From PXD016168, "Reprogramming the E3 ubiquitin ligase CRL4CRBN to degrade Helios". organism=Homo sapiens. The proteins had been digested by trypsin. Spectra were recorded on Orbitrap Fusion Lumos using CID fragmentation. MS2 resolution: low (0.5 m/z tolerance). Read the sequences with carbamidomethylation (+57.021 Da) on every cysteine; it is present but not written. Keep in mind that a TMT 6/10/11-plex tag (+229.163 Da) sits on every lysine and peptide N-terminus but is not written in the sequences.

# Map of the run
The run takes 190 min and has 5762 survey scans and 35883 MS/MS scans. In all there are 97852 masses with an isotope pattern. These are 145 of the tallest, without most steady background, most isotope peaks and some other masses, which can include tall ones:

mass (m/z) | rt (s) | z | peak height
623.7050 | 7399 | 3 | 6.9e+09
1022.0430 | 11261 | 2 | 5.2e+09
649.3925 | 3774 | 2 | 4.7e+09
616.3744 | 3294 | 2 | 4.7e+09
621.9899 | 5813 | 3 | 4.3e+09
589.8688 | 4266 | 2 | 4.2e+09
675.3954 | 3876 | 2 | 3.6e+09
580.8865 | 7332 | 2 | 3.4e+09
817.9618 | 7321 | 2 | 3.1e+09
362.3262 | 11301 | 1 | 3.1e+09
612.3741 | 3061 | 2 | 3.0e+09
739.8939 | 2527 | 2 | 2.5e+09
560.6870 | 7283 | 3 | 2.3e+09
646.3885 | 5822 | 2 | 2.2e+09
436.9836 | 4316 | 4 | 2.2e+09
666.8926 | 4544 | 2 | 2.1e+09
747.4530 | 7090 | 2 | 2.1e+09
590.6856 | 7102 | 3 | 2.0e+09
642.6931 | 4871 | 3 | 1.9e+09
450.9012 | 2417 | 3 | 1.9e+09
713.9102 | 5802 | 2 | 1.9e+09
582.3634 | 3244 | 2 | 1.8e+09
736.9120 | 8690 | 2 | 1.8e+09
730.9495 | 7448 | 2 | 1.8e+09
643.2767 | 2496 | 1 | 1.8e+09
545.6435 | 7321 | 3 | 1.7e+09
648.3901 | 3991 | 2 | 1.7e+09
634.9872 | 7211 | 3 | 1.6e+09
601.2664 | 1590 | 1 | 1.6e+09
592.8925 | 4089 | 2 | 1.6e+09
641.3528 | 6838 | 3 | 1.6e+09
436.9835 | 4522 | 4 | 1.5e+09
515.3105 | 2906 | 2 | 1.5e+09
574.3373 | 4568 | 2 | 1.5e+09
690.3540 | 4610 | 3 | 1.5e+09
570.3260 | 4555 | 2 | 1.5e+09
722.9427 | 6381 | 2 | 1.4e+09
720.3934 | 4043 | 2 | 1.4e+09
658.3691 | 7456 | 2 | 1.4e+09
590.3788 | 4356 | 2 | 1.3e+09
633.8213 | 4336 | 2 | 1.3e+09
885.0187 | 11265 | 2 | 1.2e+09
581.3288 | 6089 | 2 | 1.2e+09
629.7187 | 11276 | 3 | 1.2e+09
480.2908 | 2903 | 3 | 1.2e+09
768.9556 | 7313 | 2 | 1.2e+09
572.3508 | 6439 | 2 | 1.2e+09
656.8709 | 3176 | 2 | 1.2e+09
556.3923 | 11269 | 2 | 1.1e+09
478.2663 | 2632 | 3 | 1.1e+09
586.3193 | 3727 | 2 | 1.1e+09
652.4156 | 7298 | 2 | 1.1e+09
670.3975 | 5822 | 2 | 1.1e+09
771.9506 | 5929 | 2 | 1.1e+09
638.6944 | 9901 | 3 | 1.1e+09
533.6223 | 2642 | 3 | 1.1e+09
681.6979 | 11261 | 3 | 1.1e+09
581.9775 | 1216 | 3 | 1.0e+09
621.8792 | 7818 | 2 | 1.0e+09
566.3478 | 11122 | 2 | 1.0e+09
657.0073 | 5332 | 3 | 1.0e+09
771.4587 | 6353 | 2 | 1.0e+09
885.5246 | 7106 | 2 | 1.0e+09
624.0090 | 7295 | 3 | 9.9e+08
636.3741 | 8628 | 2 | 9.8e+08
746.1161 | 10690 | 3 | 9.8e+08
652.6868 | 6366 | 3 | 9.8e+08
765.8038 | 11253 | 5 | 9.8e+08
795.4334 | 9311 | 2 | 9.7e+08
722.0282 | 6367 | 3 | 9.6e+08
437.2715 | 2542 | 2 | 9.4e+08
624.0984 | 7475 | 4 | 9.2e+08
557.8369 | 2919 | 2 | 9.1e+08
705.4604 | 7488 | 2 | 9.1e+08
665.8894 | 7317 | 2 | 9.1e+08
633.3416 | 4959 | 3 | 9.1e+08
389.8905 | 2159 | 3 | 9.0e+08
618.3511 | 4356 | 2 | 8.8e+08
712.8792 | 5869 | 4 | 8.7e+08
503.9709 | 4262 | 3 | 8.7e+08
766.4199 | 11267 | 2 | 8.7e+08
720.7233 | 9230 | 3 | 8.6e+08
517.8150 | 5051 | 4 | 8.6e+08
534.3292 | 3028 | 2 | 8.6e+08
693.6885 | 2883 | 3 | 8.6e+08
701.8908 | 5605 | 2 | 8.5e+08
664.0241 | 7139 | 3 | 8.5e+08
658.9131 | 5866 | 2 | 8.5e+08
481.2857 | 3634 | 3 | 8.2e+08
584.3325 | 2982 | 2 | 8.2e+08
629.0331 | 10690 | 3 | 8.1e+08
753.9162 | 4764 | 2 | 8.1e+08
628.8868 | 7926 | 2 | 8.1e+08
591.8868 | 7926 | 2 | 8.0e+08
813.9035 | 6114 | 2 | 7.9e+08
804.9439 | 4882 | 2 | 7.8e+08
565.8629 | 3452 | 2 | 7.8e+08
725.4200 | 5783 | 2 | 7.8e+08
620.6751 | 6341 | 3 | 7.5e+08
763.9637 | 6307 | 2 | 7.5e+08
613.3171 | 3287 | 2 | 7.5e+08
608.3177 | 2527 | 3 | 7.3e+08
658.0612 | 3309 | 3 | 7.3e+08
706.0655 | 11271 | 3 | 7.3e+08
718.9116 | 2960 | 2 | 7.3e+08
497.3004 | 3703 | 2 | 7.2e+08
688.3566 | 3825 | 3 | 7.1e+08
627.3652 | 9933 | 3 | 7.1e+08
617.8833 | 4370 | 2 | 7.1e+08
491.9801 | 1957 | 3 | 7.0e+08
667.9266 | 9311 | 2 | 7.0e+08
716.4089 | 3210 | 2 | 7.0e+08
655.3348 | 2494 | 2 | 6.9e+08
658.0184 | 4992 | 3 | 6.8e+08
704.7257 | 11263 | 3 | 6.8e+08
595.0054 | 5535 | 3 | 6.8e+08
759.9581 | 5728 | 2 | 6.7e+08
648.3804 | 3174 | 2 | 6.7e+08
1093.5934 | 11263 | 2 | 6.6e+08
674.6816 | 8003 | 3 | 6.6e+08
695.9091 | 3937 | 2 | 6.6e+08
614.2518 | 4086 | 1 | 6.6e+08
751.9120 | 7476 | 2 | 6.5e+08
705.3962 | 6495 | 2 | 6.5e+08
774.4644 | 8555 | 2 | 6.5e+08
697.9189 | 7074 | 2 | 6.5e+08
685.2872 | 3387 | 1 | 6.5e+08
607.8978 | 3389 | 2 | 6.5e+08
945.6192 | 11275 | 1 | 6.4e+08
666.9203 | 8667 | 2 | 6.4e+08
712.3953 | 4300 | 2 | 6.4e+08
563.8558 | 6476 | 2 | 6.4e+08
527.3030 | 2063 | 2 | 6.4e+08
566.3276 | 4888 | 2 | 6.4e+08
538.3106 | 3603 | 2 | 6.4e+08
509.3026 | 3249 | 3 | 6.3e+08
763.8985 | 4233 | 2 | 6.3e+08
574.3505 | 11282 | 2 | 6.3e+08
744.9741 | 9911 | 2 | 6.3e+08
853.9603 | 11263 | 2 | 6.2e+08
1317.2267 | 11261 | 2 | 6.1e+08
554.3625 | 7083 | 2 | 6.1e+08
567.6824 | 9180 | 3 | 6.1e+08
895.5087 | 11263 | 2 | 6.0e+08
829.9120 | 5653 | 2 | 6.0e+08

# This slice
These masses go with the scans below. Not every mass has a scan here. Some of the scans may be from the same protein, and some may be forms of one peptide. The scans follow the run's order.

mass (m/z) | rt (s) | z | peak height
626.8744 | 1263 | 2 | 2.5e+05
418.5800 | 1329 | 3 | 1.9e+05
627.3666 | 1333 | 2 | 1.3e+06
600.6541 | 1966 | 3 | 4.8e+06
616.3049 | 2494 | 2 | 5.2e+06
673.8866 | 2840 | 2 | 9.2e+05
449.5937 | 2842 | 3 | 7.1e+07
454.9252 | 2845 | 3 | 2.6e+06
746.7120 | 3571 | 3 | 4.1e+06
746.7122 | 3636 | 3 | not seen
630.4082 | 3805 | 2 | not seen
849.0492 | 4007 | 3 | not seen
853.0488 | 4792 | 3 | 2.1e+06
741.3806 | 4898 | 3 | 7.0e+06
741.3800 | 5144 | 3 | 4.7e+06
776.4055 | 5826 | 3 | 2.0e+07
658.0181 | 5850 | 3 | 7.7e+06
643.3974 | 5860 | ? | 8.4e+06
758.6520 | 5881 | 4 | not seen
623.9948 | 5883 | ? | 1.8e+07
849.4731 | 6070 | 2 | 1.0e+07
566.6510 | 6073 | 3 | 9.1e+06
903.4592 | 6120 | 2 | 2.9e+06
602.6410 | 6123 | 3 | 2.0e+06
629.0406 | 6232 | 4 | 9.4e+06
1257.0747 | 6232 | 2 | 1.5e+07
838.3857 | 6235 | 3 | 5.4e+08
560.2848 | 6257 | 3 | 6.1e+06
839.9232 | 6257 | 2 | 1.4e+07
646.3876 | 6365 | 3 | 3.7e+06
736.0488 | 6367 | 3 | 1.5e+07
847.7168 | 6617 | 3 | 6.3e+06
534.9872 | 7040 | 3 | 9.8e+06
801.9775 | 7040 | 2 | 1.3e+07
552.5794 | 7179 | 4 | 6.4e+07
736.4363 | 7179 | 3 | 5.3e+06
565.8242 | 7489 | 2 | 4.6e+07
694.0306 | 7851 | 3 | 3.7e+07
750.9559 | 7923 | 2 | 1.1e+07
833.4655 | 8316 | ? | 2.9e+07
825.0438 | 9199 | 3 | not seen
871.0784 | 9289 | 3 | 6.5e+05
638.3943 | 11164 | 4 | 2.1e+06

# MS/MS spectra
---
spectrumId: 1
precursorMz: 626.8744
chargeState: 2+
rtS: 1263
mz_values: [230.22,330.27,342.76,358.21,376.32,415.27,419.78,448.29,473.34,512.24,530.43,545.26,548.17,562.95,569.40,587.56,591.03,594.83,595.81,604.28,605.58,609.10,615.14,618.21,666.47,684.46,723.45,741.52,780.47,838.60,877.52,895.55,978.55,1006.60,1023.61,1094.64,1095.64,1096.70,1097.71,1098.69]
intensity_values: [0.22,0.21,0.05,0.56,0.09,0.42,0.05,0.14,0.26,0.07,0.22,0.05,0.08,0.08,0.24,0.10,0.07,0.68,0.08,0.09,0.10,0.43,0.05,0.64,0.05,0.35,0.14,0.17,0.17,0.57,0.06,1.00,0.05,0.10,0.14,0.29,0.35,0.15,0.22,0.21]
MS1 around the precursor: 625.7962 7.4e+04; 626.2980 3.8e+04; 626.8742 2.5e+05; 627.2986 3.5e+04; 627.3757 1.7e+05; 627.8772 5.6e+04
Labelled peaks:
330.27,a1
342.76,y5^2
358.21,b1
376.32,y1
415.27,b2
419.78,y7^2
448.29,y8^2
473.34,y2
530.43,y3
569.40,b4
587.56,y4
618.21,parent-H2O^2
666.47,b5
684.46,y5
723.45,b6
741.52,y6
780.47,b7
838.60,y7
877.52,b8
895.55,y8
Suggested sequence: QGPGPGGPK
Reliability: 0.99
Source protein: Splicing factor, proline- and glutamine-rich (SFPQ, P23246)

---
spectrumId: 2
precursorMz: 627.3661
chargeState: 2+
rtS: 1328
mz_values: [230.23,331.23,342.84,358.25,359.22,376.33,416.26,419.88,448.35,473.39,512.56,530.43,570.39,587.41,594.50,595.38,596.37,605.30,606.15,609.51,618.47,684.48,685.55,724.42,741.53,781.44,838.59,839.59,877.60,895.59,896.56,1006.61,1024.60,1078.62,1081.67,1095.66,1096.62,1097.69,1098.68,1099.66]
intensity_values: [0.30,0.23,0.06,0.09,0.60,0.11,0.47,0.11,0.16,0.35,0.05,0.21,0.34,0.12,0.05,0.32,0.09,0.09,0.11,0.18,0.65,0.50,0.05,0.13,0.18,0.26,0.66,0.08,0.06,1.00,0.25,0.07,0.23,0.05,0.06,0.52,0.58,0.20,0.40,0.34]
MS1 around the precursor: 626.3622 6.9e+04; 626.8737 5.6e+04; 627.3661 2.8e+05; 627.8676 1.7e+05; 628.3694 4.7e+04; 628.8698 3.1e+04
Relative to scan 1, the neutral mass is about 0.98 Da heavier. Shared peaks include that scan's y4, y5, y5^2, y6, y7, y7^2, y8 and y8^2.
Labelled peaks:
331.23,a1
342.84,y5^2
358.25,y1-H2O
359.22,b1
376.33,y1
416.26,b2
419.88,y7^2
448.35,y8^2
473.39,y2
530.43,y3
570.39,b4
587.41,y4
618.47,parent-H2O^2
684.48,y5
685.55,y5 isotope
724.42,b6
741.53,y6
781.44,b7
838.59,y7
839.59,y7 isotope
877.60,y8-H2O
895.59,y8
896.56,y8 isotope
Suggested sequence: Q(+0.98)GPGPGGPK
Reliability: 0.99
Source protein: Splicing factor, proline- and glutamine-rich (SFPQ, P23246)

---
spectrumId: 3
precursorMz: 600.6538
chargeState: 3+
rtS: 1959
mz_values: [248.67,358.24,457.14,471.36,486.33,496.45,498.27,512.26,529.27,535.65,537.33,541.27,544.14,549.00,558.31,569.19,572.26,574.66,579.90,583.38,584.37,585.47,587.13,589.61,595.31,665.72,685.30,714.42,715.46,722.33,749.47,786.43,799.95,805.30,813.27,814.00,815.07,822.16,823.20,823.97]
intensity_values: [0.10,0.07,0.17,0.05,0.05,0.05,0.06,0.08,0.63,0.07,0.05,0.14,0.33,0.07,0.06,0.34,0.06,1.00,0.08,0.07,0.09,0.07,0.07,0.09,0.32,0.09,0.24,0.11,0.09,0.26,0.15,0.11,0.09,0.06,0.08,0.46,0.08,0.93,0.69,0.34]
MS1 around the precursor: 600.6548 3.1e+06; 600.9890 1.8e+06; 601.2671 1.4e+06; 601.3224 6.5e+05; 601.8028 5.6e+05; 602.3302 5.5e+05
Labelled peaks: no assignments
Suggested sequence: no reliable match

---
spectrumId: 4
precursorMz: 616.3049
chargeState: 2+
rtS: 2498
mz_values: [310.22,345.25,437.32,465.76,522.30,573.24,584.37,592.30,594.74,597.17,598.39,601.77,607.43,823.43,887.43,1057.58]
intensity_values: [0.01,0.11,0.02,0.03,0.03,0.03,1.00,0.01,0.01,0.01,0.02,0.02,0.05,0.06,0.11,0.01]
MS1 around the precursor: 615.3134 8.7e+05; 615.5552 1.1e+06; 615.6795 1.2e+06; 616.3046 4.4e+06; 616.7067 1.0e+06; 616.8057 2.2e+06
Labelled peaks:
345.25,y3
607.43,parent-H2O^2
887.43,b5
1057.58,b7
Suggested sequence: TMM(+15.99)YDGIR
Reliability: 0.55
Next best: TM(+15.99)MYDGIR (0.35)
Same sequence; the site is what is uncertain.
Source protein: RalA-binding protein 1 (RALBP1, Q15311)

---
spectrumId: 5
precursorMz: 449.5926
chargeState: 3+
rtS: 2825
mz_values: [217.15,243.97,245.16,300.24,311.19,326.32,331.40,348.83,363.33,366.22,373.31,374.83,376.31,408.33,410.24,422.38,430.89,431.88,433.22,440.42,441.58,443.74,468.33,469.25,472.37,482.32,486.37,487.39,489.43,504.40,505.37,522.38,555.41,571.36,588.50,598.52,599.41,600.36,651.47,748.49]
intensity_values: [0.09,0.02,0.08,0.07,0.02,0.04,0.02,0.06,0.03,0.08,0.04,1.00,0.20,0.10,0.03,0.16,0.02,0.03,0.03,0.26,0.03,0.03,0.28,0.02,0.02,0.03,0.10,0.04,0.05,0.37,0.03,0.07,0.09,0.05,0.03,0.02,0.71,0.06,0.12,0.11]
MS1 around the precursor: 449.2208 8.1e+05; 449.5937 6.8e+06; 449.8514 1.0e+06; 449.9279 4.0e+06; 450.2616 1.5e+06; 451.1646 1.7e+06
Labelled peaks:
300.24,b3^2
326.32,y3^2
348.83,b4^2
374.83,y4^2
376.31,y1
422.38,b5^2
440.42,y5^2 or a2
468.33,b2
469.25,b2 isotope
486.37,b6^2 or y2-H2O
504.40,y2
505.37,y2 isotope
571.36,a3
599.41,b3
600.36,b3 isotope
651.47,y3
748.49,y4
Suggested sequence: THMPFQK
Reliability: 0.99
Source protein: Galectin-9 (LGALS9, O00182)

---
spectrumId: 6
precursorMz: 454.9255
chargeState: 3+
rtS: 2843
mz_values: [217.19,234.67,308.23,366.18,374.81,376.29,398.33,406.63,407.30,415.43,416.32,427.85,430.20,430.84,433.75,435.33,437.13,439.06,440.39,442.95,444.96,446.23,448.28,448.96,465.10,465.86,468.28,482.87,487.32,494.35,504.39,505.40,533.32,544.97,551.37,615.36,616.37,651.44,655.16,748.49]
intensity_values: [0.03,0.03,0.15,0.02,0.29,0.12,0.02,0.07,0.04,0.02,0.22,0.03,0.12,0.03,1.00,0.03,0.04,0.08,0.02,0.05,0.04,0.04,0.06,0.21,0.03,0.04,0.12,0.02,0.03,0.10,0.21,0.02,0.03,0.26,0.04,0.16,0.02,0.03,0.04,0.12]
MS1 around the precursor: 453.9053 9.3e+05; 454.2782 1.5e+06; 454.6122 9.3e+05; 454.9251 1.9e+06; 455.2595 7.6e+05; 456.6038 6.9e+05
Compared with scan 5, the neutral mass is about 16.00 Da heavier. Shared peaks include scan 5's b2, y1, y2, y3, y4 and y4^2. Shifted by that mass, divided by the ion's charge: that scan's b3 to 615.36, b3^2 to 308.23, b5^2 to 430.20.
Labelled peaks:
234.67,b2^2
308.23,b3^2
374.81,y4^2
376.29,y1
430.20,b5^2
440.39,a2
448.28,y5^2
468.28,b2
487.32,y2-NH3
494.35,b6^2
504.39,y2
505.40,y2 isotope
615.36,b3
616.37,b3 isotope
651.44,y3
748.49,y4
Suggested sequence: THM(+15.99)PFQK
Reliability: 0.99
Source protein: Galectin-9 (LGALS9, O00182)

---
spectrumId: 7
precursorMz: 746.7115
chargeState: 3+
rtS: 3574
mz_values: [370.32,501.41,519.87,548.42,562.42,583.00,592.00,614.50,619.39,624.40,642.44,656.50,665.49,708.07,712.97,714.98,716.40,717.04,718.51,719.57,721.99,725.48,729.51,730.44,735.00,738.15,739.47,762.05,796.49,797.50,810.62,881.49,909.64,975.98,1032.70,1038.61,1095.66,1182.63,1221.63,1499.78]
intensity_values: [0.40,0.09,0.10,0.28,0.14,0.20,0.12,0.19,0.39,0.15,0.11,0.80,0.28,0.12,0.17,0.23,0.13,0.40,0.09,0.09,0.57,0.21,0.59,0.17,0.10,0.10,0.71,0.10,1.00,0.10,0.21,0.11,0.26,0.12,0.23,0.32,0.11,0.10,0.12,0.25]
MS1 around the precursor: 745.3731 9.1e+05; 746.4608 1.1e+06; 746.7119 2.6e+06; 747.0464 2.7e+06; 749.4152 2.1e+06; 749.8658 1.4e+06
Labelled peaks:
370.32,y6^2
519.87,y9-H2O^2 or b8^2
548.42,b9^2
562.42,b3
583.00,b10-H2O^2
592.00,b10^2 or y11-H2O^2
619.39,b4
624.40,y5-H2O
642.44,y5
656.50,b11-H2O^2
712.97,b12-H2O^2
716.40,b5
721.99,b12^2
739.47,y6
762.05,y14^2
796.49,y7
797.50,y7 isotope
810.62,y15^2
909.64,y8
975.98,b17^2
1032.70,b18^2
1038.61,b8
1095.66,b9
1182.63,b10
1499.78,b13
Suggested sequence: GM(+15.99)QGPPPQGSM(+15.99)LGPPQELR
Reliability: 0.99
Source protein: pre-mRNA 3' end processing protein WDR33 (WDR33, Q9C0J8)

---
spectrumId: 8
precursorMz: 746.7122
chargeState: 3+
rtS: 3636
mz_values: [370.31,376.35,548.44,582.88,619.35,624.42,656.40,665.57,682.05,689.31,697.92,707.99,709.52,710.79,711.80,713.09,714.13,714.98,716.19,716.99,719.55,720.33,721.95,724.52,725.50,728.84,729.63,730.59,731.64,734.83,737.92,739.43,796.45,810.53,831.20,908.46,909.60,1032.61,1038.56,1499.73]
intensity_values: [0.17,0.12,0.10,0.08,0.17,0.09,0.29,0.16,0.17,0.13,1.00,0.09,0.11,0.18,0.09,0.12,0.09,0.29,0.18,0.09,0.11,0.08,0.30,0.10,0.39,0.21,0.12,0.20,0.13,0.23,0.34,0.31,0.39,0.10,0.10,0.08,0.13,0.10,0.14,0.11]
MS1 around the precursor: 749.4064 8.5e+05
Same precursor as scan 7. Recurring here: that scan's b12^2, b13, b18^2, y6, y6^2, y7, y8 and y15^2.
Labelled peaks:
370.31,y6^2
548.44,b9^2
582.88,b10-H2O^2
619.35,b4
624.42,y5-H2O
665.57,b11^2
721.95,b12^2
739.43,y6
796.45,y7
810.53,y15^2
909.60,y8
1032.61,b18^2
1038.56,b8
1499.73,b13
Suggested sequence: GM(+15.99)QGPPPQGSM(+15.99)LGPPQELR
Reliability: 0.90
Source protein: pre-mRNA 3' end processing protein WDR33 (WDR33, Q9C0J8)

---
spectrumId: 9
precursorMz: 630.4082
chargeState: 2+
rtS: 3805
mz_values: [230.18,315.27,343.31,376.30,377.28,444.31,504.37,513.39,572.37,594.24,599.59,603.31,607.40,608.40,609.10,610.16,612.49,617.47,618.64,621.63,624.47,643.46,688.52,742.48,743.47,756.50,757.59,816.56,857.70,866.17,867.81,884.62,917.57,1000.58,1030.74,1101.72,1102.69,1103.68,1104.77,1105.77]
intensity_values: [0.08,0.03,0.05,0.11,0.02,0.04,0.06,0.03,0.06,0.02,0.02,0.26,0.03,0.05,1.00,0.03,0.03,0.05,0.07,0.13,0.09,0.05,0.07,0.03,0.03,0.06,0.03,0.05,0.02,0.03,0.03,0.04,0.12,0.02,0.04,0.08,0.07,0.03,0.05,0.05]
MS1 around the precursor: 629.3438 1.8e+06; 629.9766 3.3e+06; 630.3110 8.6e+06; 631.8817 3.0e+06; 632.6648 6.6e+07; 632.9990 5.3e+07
Labelled peaks:
315.27,a1
343.31,b1
376.30,y1
377.28,y1 isotope
444.31,b2
504.37,y2
572.37,b3
617.47,y3
621.63,parent-H2O^2
643.46,b4
688.52,y4
756.50,b5
757.59,b5 isotope
816.56,y5
884.62,b6
917.57,y6
Suggested sequence: LTQAIQK
Reliability: 0.90
Next best: ITQALQK (0.05)
I/L variants: identical fragment masses.
Source protein: Small ribosomal subunit protein mS40 (MRPS18B, Q9Y676) (or a close relative)

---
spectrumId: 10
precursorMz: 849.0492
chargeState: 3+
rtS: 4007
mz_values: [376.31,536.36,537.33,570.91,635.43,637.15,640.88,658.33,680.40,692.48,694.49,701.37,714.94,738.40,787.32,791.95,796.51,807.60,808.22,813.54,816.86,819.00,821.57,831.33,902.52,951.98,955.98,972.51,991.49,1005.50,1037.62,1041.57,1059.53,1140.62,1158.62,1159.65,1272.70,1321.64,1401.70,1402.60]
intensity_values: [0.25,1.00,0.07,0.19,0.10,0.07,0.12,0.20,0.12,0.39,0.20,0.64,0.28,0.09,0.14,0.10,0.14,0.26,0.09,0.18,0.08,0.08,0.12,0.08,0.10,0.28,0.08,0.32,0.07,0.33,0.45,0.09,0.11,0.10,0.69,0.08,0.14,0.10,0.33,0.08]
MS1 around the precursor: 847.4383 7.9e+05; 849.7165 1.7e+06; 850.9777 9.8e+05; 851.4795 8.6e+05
Labelled peaks:
376.31,y1
536.36,y2
570.91,b8-H2O^2
635.43,y3
680.40,b4
692.48,y4
694.49,y9^2
701.37,b10^2
787.32,y11^2
821.57,y5
955.98,b14^2
972.51,b6
1005.50,b15^2
1041.57,b7-H2O
1059.53,b7
1140.62,b8-H2O
1158.62,b8
1159.65,b8 isotope
1272.70,b9
1401.70,b10
1402.60,b10 isotope
Suggested sequence: TYADYESVNECM(+31.99)EGVCK
Reliability: 0.90
Source protein: Enhancer of rudimentary homolog (ERH, P84090)

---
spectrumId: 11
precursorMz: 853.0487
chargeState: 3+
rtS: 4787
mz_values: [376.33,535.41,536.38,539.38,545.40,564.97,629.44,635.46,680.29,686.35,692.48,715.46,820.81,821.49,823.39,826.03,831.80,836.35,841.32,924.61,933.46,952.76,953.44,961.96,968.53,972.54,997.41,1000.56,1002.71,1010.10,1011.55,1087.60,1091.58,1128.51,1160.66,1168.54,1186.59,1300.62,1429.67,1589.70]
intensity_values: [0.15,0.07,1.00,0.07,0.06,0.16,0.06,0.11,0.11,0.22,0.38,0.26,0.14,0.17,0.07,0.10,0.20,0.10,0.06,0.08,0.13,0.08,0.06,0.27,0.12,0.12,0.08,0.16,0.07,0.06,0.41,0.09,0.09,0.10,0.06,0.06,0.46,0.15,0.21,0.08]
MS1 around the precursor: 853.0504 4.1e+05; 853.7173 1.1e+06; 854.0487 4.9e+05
Relative to scan 10, this peptide measures about 12.00 Da heavier. The peaks in common include that scan's b4, b6, y1, y2, y3, y4 and y5. Moved by the same mass, divided by the ion's charge: that scan's b14^2 to 961.96, b15^2 to 1011.55.
Labelled peaks:
376.33,y1
536.38,y2
564.97,y7^2
629.44,y8^2
635.46,y3
680.29,b4
686.35,y9^2
692.48,y4
715.46,b10^2
821.49,y5
924.61,b13-H2O^2
933.46,b13^2
961.96,b14^2
968.53,y6
972.54,b6
997.41,y14^2
1002.71,b15-H2O^2
1011.55,b15^2
1087.60,b7
1091.58,b16^2
1128.51,y7
1168.54,b8-H2O
1186.59,b8
1300.62,b9
1429.67,b10
1589.70,b11
Suggested sequence: TYADYES(+27.99)VNECM(+15.99)EGVCK
Reliability: 0.75
Next best: T(+27.99)YADYESVNECM(+15.99)EGVCK (0.10)
Same sequence; the site is what is uncertain.
Source protein: Enhancer of rudimentary homolog (ERH, P84090)

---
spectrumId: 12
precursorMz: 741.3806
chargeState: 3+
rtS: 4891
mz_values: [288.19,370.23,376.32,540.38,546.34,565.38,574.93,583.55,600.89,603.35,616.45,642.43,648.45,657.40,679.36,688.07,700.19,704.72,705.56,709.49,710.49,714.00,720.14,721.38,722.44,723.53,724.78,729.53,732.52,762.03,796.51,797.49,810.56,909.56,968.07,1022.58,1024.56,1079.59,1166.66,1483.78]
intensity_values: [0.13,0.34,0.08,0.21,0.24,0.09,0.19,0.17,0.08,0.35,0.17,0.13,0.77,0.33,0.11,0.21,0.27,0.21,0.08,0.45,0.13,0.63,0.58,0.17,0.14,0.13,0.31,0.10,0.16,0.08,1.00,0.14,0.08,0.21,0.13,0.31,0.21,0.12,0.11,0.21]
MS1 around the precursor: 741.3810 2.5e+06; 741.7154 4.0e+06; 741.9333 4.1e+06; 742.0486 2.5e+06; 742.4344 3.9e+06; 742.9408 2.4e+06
Compared with scan 7, the neutral mass is about 15.99 Da lighter. The peaks in common include that scan's y5, y6^2, y7, y8, y14^2 and y15^2. Moved by the same mass, divided by the ion's charge: that scan's b3 to 546.34, b4 to 603.35, b8 to 1022.58, b9 to 1079.59, b9^2 to 540.38.
Labelled peaks:
288.19,y2
370.23,y6^2
540.38,b9^2
546.34,b3
574.93,b10-H2O^2
600.89,y11^2
603.35,b4
642.43,y5
648.45,b11-H2O^2
657.40,b11^2
762.03,y14^2
796.51,y7
810.56,y15^2
909.56,y8
968.07,b17^2
1022.58,b8
1024.56,b18^2
1079.59,b9
1166.66,b10
1483.78,b13
Suggested sequence: GMQGPPPQGSM(+15.99)LGPPQELR
Reliability: 0.99
Source protein: pre-mRNA 3' end processing protein WDR33 (WDR33, Q9C0J8)

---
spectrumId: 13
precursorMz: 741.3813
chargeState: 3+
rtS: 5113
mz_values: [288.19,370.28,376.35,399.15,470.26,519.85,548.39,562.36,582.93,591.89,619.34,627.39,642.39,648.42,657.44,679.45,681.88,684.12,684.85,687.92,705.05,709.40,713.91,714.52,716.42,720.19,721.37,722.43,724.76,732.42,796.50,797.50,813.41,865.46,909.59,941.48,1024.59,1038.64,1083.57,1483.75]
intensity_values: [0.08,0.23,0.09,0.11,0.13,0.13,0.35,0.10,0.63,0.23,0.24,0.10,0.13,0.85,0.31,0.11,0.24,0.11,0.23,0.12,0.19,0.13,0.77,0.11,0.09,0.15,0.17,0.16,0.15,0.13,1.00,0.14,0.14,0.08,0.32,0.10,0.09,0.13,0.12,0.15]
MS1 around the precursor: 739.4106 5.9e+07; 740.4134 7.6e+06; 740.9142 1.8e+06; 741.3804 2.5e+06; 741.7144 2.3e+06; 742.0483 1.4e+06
Same precursor as scan 12, but 4 min later. A modification may sit on another residue here, which would move the fragments between the two sites. The peaks in common include scan 12's b13, b18^2, y2, y5, y6^2, y7 and y8.
Labelled peaks:
288.19,y2
370.28,y6^2
519.85,b8^2
548.39,b9^2
562.36,b3
582.93,b10-H2O^2
591.89,b10^2
619.34,b4
642.39,y5
705.05,b12-H2O^2
713.91,b12^2
716.42,b5
721.37,y6-H2O
796.50,y7
797.50,y7 isotope
813.41,b6
909.59,y8
1024.59,b18^2
1038.64,b8
1483.75,b13
Suggested sequence: GM(+15.99)QGPPPQGSMLGPPQELR
Reliability: 0.99
Source protein: pre-mRNA 3' end processing protein WDR33 (WDR33, Q9C0J8)

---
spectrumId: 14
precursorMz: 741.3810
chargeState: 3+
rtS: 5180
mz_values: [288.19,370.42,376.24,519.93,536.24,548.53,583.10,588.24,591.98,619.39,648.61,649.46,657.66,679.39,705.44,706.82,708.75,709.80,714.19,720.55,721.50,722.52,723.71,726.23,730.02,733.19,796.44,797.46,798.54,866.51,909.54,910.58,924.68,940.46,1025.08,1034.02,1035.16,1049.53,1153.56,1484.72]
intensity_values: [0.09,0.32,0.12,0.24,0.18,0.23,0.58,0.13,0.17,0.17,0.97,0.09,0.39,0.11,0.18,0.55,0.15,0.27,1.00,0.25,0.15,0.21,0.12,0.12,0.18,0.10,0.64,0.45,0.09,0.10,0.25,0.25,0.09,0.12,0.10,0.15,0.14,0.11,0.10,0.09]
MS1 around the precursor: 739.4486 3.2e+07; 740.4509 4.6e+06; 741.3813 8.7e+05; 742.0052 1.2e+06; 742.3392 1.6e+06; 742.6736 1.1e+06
The same precursor as scan 13. The peaks in common include that scan's b8^2, b9^2, b10^2, b12^2, y2, y6^2, y7 and y8.
Labelled peaks:
288.19,y2
370.42,y6^2
519.93,b8^2
548.53,b9^2
583.10,b10-H2O^2
591.98,b10^2
619.39,b4
657.66,b11^2
705.44,y13^2
714.19,b12^2
722.52,y6-NH3
723.71,y6-NH3 isotope
796.44,y7
909.54,y8
Suggested sequence: GM(+15.99)QGPPPQGSMLGPPQELR
Reliability: 0.90
Source protein: pre-mRNA 3' end processing protein WDR33 (WDR33, Q9C0J8)

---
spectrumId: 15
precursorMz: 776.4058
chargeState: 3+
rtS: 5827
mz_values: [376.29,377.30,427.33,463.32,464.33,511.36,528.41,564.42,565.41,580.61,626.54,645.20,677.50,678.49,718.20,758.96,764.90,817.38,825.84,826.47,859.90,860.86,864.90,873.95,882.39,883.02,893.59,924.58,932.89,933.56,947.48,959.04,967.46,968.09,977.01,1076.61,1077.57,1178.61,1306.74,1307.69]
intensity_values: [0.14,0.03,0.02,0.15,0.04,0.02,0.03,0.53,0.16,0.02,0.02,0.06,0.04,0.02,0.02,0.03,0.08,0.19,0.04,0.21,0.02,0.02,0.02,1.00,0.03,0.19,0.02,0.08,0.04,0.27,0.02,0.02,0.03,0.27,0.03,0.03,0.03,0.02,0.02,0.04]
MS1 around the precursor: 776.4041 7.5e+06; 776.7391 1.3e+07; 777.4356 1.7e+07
Labelled peaks:
376.29,y1
377.30,y1 isotope
463.32,y2
464.33,y2 isotope
511.36,b3
564.42,y3
565.41,y3 isotope
677.50,y4
678.49,y4 isotope
718.20,b11^2
817.38,b13-H2O^2 or b13-NH3^2
882.39,b14^2
893.59,y6
947.48,b7
967.46,b16-H2O^2
1076.61,b8
1306.74,b10
Suggested sequence: PALDTGYETEQDTITSK
Reliability: 0.99
Source protein: Semaphorin-4D (SEMA4D, Q92854)

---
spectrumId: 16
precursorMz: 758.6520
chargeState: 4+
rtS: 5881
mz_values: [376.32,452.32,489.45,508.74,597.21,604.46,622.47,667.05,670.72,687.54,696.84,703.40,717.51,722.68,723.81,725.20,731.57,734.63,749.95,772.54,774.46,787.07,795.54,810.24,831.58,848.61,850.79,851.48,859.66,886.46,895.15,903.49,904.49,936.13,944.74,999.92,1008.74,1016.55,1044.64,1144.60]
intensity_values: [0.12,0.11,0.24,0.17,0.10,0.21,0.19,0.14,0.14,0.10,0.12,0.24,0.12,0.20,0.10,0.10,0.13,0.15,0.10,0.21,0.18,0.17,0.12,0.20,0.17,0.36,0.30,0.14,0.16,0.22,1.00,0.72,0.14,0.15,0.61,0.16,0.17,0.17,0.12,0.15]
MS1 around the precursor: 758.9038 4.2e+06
Labelled peaks:
376.32,y1
489.45,y2
597.21,y13^3
604.46,y3
667.05,y9^2 or y15-H2O^3
703.40,b4
717.51,y4
731.57,y10^2
774.46,b5
795.54,y11^2
831.58,y5
848.61,b20^3
850.79,b13^2
859.66,y12^2
895.15,y13^2
903.49,b6
904.49,b6 isotope
944.74,y6 or y14^2
1008.74,y15^2
1016.55,b7
1044.64,b16^2
1144.60,b8
Suggested sequence: EQSEAELQVAQQENHHLNLDLK
Reliability: 0.99
Source protein: Calcium-binding and coiled-coil domain-containing protein 1 (CALCOCO1, Q9P1Z2)

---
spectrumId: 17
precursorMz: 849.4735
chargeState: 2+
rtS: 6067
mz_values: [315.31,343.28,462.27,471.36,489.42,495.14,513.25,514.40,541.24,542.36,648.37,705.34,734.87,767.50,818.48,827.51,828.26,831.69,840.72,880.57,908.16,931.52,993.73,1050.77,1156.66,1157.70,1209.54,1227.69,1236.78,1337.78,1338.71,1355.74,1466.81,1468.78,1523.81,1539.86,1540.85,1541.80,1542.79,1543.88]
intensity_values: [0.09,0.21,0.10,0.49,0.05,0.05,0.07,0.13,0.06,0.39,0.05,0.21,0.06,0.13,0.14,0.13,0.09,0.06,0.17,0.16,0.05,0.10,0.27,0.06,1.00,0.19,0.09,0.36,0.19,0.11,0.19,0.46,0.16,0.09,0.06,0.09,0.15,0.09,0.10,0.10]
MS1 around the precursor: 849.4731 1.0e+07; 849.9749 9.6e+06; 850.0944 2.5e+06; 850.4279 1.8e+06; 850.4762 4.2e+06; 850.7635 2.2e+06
Labelled peaks:
315.31,a1
343.28,b1
462.27,y4
471.36,b2
514.40,a3
542.36,b3
648.37,y6
705.34,y7
767.50,b5
818.48,y8
840.72,parent-H2O^2
880.57,b6
931.52,y9
993.73,b7
1050.77,b8
1156.66,y11
1157.70,y11 isotope
1227.69,y12
1236.78,b10
1337.78,b11
1338.71,y13-NH3
1355.74,y13
1466.81,b12
1523.81,b13
Suggested sequence: IQAPQLLGGETEGR
Reliability: 0.99
Source protein: Coiled-coil domain-containing protein 88B (CCDC88B, A6NC98)

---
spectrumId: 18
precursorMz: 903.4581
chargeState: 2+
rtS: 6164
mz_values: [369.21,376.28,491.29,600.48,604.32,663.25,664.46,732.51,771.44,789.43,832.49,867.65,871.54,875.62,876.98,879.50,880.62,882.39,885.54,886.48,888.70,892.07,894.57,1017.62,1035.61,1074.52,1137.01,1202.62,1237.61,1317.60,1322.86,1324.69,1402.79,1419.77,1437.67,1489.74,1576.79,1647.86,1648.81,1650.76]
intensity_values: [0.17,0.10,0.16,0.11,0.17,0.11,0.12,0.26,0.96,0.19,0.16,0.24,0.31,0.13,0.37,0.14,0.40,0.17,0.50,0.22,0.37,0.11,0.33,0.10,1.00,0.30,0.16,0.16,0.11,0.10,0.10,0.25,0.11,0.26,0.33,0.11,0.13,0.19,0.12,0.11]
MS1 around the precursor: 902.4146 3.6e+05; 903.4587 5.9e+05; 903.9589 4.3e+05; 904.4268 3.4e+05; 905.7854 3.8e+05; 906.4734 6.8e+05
Labelled peaks:
369.21,y3
376.28,a2
491.29,b3
604.32,b4
732.51,b5
771.44,y7
789.43,b6
886.48,y8
894.57,parent-H2O^2
1017.62,y9 or b8-H2O
1035.61,b8
1074.52,y10
1202.62,y11
1237.61,b10
1324.69,b11
1402.79,y13
1419.77,b12-H2O
1437.67,b12
1489.74,y14
Suggested sequence: SSSLQGMDMASLPPR
Reliability: 0.99
Source protein: pre-mRNA 3' end processing protein WDR33 (WDR33, Q9C0J8)

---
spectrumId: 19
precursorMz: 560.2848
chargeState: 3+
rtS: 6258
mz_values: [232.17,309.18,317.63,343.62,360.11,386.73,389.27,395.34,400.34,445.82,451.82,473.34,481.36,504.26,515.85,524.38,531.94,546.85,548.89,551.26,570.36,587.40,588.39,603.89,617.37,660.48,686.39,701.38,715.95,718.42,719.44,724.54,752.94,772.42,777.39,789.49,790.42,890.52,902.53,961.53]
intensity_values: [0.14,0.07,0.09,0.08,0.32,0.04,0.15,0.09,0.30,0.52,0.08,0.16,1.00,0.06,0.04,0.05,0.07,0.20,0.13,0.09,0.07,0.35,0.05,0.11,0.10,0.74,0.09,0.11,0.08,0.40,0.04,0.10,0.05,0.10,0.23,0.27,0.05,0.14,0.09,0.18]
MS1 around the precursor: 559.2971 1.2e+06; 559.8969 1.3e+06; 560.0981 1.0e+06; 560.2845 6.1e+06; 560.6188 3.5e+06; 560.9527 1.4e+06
Labelled peaks:
232.17,y2
309.18,b3^2
360.11,y3 or y6^2
389.27,b4^2
395.34,y7^2
445.82,b5^2
451.82,y8^2
473.34,y4
481.36,b6^2
504.26,b2
531.94,y9^2
546.85,b7^2
570.36,y5-NH3
587.40,y5
603.89,b8^2
617.37,b3
660.48,b9^2
701.38,y6-NH3
718.42,y6
719.44,y6 isotope
724.54,b10^2
752.94,b11^2
772.42,y7-NH3
777.39,b4
789.49,y7
790.42,y7 isotope
890.52,b5
902.53,y8
961.53,b6
Suggested sequence: CNLCLAMNLQGR
Reliability: 0.99
Source protein: RING finger and CHY zinc finger domain-containing protein 1 (RCHY1, Q96PM5)

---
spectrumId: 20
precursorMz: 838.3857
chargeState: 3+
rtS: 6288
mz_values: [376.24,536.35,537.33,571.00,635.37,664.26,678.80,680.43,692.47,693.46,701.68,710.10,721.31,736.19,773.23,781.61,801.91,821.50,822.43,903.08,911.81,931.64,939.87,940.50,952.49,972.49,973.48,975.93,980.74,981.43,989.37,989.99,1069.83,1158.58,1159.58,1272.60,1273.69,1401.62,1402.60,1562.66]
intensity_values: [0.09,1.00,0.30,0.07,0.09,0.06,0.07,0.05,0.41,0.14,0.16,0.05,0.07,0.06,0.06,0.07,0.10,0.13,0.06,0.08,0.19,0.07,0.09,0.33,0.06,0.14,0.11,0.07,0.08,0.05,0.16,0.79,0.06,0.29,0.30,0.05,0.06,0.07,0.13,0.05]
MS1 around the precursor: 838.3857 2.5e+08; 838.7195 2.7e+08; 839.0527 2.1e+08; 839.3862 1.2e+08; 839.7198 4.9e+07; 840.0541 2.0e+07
Against scan 10, the neutral mass is about 31.99 Da lighter. Shared peaks include scan 10's b9, b10, b10^2, y1, y2, y3, y4 and y5. Shifted by that mass, divided by the ion's charge: scan 10's b14^2 to 939.87, b15^2 to 989.37, y9^2 to 678.80.
Labelled peaks:
376.24,y1
536.35,y2
571.00,b8-H2O^2
635.37,y3
678.80,y9^2
680.43,b4
692.47,y4
693.46,y4 isotope
701.68,b10^2
781.61,b11^2
821.50,y5
822.43,y5 isotope
911.81,b13^2
939.87,b14^2
952.49,y6
972.49,b6
980.74,b15-H2O^2
989.37,b15^2
1158.58,b8
1272.60,b9
1401.62,b10
Suggested sequence: TYADYESVNECMEGVCK
Reliability: 0.99
Source protein: Enhancer of rudimentary homolog (ERH, P84090)

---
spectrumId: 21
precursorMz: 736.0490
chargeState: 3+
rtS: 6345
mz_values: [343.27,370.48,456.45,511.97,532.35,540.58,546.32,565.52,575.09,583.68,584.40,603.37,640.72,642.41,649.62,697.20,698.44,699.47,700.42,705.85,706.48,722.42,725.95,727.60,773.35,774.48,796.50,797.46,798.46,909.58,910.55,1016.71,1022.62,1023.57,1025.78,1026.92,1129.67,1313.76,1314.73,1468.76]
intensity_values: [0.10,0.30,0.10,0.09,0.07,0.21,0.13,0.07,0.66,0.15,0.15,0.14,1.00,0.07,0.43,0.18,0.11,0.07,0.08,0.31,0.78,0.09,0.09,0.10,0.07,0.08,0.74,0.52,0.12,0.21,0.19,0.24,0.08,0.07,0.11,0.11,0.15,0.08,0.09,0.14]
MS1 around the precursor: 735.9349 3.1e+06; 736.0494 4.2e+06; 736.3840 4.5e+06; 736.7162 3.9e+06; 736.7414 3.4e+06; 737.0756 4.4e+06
Compared with scan 12, this peptide measures about 15.99 Da lighter. Shared peaks include that scan's b3, b4, b8, b9^2, y5, y6^2, y7 and y8. Shifted by that mass, divided by the ion's charge: that scan's b11^2 to 649.62, b18^2 to 1016.71.
Labelled peaks:
370.48,y6^2
511.97,y9-H2O^2 or b8^2
540.58,b9^2
546.32,b3
575.09,b10-H2O^2
583.68,b10^2 or y11-H2O^2
603.37,b4
642.41,y5
649.62,b11^2
700.42,b5
705.85,b12^2 or y13^2
722.42,y6-NH3
796.50,y7
909.58,y8
1016.71,b18^2
1022.62,b8
Suggested sequence: GMQGPPPQGSMLGPPQELR
Reliability: 0.99
Source protein: pre-mRNA 3' end processing protein WDR33 (WDR33, Q9C0J8)

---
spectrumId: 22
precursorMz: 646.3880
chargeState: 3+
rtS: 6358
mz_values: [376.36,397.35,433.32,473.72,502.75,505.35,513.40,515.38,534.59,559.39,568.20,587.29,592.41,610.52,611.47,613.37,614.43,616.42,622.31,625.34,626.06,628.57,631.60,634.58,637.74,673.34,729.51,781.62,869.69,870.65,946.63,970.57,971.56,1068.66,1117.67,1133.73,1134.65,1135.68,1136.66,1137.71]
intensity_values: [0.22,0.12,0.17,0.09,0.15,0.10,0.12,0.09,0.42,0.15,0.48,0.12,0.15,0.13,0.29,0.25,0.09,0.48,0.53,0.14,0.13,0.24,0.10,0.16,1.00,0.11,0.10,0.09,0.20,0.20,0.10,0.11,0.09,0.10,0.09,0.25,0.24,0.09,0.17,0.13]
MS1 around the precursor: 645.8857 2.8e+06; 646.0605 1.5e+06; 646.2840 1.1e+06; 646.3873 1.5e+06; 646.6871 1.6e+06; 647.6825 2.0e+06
Labelled peaks:
376.36,y1
505.35,y2
534.59,y7^2
592.41,y3
673.34,b10^2
729.51,y4
781.62,b12^2
869.69,b6
1068.66,y7
Suggested sequence: IVINTVPQ(+0.98)LHSEK
Reliability: 0.55
Next best: IVIN(+0.98)TVPQLHSEK (0.40)
Same sequence; the site is what is uncertain.
Source protein: Semaphorin-4D (SEMA4D, Q92854)

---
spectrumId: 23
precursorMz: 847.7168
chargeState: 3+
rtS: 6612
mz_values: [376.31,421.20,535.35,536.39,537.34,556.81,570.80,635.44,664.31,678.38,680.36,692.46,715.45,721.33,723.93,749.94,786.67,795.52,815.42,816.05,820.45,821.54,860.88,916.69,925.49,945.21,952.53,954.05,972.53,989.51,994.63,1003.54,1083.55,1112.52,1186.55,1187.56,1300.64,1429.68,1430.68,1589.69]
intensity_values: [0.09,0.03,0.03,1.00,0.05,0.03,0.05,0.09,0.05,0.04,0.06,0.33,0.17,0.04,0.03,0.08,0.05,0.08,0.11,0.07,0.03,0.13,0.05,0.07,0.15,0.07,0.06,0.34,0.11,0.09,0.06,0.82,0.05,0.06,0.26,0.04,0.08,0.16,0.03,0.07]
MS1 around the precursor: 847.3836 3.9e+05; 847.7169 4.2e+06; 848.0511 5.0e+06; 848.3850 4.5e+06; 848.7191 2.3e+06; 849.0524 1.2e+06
Against scan 20, the neutral mass is about 27.99 Da heavier. Shared peaks include that scan's b6, y1, y2, y3, y4, y5, y6 and y9^2. Moved by the same mass, divided by the ion's charge: that scan's b8 to 1186.55, b9 to 1300.64, b10 to 1429.68, b10^2 to 715.45, b11^2 to 795.52.
Labelled peaks:
376.31,y1
536.39,y2
556.81,y7^2
635.44,y3
678.38,y9^2
680.36,b4
692.46,y4
715.45,b10^2
795.52,b11^2
815.42,a5
821.54,y5
860.88,b12^2
925.49,b13^2
952.53,y6
954.05,b14^2
972.53,b6
994.63,b15-H2O^2
1003.54,b15^2
1083.55,b16^2
1112.52,y7
1186.55,b8
1187.56,b8 isotope
1300.64,b9
1429.68,b10
1430.68,b10 isotope
1589.69,b11
Suggested sequence: TYADYES(+27.99)VNECMEGVCK
Reliability: 0.85
Source protein: Enhancer of rudimentary homolog (ERH, P84090)

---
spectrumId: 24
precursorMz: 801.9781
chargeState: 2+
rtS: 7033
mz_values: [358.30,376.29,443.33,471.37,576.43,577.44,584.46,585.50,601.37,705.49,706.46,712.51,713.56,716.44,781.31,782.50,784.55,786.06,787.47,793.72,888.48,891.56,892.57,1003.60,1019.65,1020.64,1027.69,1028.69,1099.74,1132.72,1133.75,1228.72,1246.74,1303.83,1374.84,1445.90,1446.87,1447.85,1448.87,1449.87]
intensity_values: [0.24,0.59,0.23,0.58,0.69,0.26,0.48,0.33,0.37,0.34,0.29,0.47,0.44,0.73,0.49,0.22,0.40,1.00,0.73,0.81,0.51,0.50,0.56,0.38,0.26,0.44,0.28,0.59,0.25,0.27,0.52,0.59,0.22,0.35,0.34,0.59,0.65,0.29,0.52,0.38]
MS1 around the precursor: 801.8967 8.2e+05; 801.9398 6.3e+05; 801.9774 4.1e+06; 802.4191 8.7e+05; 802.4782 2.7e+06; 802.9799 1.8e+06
Labelled peaks:
358.30,b2
376.29,y1
443.33,a3
471.37,b3
576.43,y3
577.44,y3 isotope
584.46,b4
705.49,y4
712.51,b5
891.56,y6
1019.65,y7
1027.69,b8
1132.72,y8
Suggested sequence: AGLLQSVEAEK
Reliability: 0.99
Source protein: Calcium-binding and coiled-coil domain-containing protein 1 (CALCOCO1, Q9P1Z2)

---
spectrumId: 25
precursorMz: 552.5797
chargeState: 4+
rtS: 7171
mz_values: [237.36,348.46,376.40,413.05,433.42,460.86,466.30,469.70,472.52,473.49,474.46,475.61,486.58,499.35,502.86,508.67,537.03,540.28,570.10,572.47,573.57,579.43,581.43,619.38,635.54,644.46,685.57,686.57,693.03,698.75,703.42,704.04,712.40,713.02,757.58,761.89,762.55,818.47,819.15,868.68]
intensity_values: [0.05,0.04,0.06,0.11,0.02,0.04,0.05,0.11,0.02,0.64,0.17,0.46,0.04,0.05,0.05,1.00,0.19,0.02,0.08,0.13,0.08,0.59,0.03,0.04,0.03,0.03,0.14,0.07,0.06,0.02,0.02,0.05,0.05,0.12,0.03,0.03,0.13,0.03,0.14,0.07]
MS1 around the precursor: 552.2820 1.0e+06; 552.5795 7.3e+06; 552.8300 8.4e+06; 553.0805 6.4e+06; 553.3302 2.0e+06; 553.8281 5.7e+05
Labelled peaks:
237.36,y2^2
348.46,b4^2
376.40,y1
413.05,b5^2 or y9^3
473.49,y2
474.46,y2 isotope
475.61,b10^3
486.58,b6^2
508.67,b11^3
537.03,b7^2
572.47,y3
579.43,b13^3
581.43,b3
685.57,y4
686.57,y4 isotope
712.40,b10^2
818.47,b12^2
Suggested sequence: LTHNEFTITHVIVPK
Reliability: 0.99
Source protein: AMSH-like protease (STAMBPL1, Q96FJ0)

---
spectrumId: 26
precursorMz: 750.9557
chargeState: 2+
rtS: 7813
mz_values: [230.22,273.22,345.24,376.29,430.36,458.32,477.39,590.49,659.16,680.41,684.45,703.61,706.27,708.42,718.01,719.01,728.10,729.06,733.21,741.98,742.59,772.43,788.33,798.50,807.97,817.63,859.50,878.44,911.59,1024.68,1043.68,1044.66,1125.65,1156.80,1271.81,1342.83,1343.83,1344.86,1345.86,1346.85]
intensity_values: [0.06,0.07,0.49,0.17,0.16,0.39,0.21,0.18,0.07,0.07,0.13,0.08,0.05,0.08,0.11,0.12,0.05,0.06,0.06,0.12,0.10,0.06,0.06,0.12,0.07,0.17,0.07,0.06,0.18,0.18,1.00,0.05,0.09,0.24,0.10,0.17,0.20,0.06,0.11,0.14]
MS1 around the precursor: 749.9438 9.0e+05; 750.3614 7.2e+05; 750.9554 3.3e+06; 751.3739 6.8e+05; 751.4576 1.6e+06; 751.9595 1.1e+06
Labelled peaks:
345.24,b1
376.29,y1
430.36,a2
458.32,b2
477.39,y2
590.49,y3
684.45,b4
703.61,y4
741.98,parent-H2O^2
798.50,b5
817.63,y5
911.59,b6
1024.68,b7
1043.68,y7
1044.66,y7 isotope
1125.65,b8
1156.80,y8
Suggested sequence: DLPENLLTK
Reliability: 0.99
Source protein: RalA-binding protein 1 (RALBP1, Q15311)

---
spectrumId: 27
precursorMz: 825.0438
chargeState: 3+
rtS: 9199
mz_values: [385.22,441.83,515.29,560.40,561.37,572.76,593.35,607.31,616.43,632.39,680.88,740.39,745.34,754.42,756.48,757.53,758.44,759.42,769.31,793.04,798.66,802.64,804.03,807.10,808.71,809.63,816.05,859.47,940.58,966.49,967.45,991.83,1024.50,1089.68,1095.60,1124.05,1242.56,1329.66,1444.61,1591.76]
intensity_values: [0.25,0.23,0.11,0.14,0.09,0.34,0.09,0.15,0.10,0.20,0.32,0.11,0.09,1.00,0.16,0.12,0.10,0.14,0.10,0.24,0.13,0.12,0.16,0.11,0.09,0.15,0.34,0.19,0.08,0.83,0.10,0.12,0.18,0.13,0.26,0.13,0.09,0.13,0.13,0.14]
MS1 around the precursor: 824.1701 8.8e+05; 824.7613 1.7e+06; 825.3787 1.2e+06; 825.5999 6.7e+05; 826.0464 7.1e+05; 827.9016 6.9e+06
Labelled peaks:
385.22,b5^2
441.83,b6^2
515.29,b7^2
572.76,b8^2
607.31,b9-H2O^2
616.43,b9^2
632.39,b4
680.88,b10-H2O^2 or y16-H2O^3
740.39,y5
745.34,b11-H2O^2
754.42,b11^2
769.31,b5
966.49,y7
967.45,y7 isotope
1095.60,y8
1242.56,y9
1329.66,y10
1444.61,y11
1591.76,y12
Suggested sequence: EGSEHLFDSFEPETYWDR
Reliability: 0.99
Source protein: GATOR1 complex protein DEPDC5 (DEPDC5, O75140)

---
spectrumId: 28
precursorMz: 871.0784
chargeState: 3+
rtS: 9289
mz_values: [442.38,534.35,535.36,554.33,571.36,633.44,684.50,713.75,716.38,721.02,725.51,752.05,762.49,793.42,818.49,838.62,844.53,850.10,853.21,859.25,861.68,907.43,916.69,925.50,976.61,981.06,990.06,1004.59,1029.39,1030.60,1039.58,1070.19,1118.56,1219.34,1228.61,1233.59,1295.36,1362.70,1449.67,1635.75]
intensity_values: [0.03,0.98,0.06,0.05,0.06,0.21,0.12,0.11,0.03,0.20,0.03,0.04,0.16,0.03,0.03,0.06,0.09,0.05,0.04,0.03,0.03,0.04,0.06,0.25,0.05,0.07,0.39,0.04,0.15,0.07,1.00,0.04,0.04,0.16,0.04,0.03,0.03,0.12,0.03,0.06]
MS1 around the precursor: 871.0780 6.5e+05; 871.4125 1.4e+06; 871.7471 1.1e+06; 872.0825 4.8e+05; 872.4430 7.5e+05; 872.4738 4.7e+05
Labelled peaks:
442.38,b2
534.35,y4
535.36,y4 isotope
571.36,b3
633.44,y5
684.50,b4
716.38,b10-H2O^2
725.51,b10^2
762.49,y6
818.49,b12^2
844.53,b5
861.68,y7
916.69,b14-H2O^2
925.50,b14^2
976.61,y8
981.06,b15-H2O^2
990.06,b15^2
1004.59,b6
1039.58,b16^2
1118.56,b7
1219.34,b19^2
1233.59,b8
1362.70,b9
1449.67,b10
1635.75,b12
Suggested sequence: VLELCCNDESGEDVEVPYVR
Reliability: 0.99
Source protein: Ubiquitin-like modifier-activating enzyme 1 (UBA1, P22314)

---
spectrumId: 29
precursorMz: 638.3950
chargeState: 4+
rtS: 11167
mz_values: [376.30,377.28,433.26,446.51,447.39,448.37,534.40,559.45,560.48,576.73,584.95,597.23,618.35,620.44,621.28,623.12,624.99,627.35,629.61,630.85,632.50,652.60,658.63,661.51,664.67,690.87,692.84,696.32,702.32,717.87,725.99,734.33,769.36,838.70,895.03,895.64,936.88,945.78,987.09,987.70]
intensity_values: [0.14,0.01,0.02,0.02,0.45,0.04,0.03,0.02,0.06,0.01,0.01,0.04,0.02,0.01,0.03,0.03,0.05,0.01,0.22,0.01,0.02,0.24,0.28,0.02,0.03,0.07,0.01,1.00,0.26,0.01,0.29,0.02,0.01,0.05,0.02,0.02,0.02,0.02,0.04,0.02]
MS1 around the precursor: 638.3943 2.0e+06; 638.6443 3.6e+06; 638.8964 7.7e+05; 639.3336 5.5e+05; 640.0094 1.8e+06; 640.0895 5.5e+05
Labelled peaks:
376.30,y1
377.28,y1 isotope
447.39,y2
448.37,y2 isotope
560.48,y3
658.63,b17-H2O^3
696.32,b18-H2O^3
702.32,b18^3
725.99,b19^3
838.70,b14^2
895.03,b15^2
945.78,b16^2
987.09,b17-H2O^2
Suggested sequence: HALSLIATARPPAFITTIAK
Reliability: 0.90
Source protein: WD repeat-containing protein 7 (WDR7, Q9Y4E6)

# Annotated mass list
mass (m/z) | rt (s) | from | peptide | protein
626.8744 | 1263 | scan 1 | QGPGPGGPK | SFPQ
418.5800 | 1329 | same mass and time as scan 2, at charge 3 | Q(+0.98)GPGPGGPK | SFPQ
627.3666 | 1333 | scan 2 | Q(+0.98)GPGPGGPK | SFPQ
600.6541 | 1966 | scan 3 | not assigned | -
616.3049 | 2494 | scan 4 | TMM(+15.99)YDGIR (site uncertain) | RALBP1
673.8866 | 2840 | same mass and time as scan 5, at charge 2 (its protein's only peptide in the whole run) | THMPFQK | LGALS9 (rests on one peptide)
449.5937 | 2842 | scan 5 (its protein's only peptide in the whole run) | THMPFQK | LGALS9 (rests on one peptide)
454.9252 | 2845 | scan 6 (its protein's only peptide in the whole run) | THM(+15.99)PFQK | LGALS9 (rests on one peptide)
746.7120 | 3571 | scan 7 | GM(+15.99)QGPPPQGSM(+15.99)LGPPQELR | WDR33
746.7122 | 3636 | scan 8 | GM(+15.99)QGPPPQGSM(+15.99)LGPPQELR | WDR33
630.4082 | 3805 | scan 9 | LTQAIQK | MRPS18B (or a close relative)
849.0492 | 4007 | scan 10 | TYADYESVNECM(+31.99)EGVCK | ERH
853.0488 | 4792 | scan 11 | TYADYES(+27.99)VNECM(+15.99)EGVCK (site uncertain) | ERH
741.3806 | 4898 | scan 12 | GMQGPPPQGSM(+15.99)LGPPQELR | WDR33
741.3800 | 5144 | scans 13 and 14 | GM(+15.99)QGPPPQGSMLGPPQELR | WDR33
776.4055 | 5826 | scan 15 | PALDTGYETEQDTITSK | SEMA4D
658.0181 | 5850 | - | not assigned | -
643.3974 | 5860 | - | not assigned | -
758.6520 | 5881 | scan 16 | EQSEAELQVAQQENHHLNLDLK | CALCOCO1
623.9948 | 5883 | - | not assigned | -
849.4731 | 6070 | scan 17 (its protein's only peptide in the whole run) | IQAPQLLGGETEGR | CCDC88B (rests on one peptide)
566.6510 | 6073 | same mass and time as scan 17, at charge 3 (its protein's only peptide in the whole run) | IQAPQLLGGETEGR | CCDC88B (rests on one peptide)
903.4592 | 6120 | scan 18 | SSSLQGMDMASLPPR | WDR33
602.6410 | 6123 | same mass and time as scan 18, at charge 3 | SSSLQGMDMASLPPR | WDR33
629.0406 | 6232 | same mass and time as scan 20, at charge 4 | TYADYESVNECMEGVCK | ERH
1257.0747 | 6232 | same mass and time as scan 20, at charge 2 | TYADYESVNECMEGVCK | ERH
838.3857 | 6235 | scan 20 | TYADYESVNECMEGVCK | ERH
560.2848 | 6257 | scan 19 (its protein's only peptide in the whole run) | CNLCLAMNLQGR | RCHY1 (rests on one peptide)
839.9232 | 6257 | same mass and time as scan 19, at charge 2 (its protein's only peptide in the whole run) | CNLCLAMNLQGR | RCHY1 (rests on one peptide)
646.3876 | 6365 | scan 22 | IVINTVPQ(+0.98)LHSEK (site uncertain) | SEMA4D
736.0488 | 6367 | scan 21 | GMQGPPPQGSMLGPPQELR | WDR33
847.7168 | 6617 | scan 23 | TYADYES(+27.99)VNECMEGVCK | ERH
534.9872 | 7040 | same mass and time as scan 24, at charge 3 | AGLLQSVEAEK | CALCOCO1
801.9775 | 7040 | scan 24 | AGLLQSVEAEK | CALCOCO1
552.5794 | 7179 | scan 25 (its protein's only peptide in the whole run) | LTHNEFTITHVIVPK | STAMBPL1 (rests on one peptide)
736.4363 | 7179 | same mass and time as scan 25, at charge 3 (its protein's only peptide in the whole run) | LTHNEFTITHVIVPK | STAMBPL1 (rests on one peptide)
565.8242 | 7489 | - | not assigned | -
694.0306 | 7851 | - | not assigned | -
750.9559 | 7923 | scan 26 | DLPENLLTK | RALBP1
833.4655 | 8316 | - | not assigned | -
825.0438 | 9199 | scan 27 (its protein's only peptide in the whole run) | EGSEHLFDSFEPETYWDR | DEPDC5 (rests on one peptide)
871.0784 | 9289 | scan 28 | VLELCCNDESGEDVEVPYVR | UBA1
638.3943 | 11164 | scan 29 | HALSLIATARPPAFITTIAK | WDR7

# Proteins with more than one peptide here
- Scans 4 and 26: 2 peptides of RalA-binding protein 1 (RALBP1, Q15311). These scans cover residues 201-208 and 273-281 of its 655 residues.
- Scans 7, 8, 12, 13, 14, 18 and 21: 2 peptides of pre-mRNA 3' end processing protein WDR33 (WDR33, Q9C0J8). These scans cover residues 835-853 and 1217-1231 of its 1336 residues.
- Scans 15 and 22: 2 peptides of Semaphorin-4D (SEMA4D, Q92854). These scans cover residues 712-724 and 809-825 of its 862 residues.
- Scans 16 and 24: 2 peptides of Calcium-binding and coiled-coil domain-containing protein 1 (CALCOCO1, Q9P1Z2). These scans cover residues 280-301 and 413-423 of its 691 residues.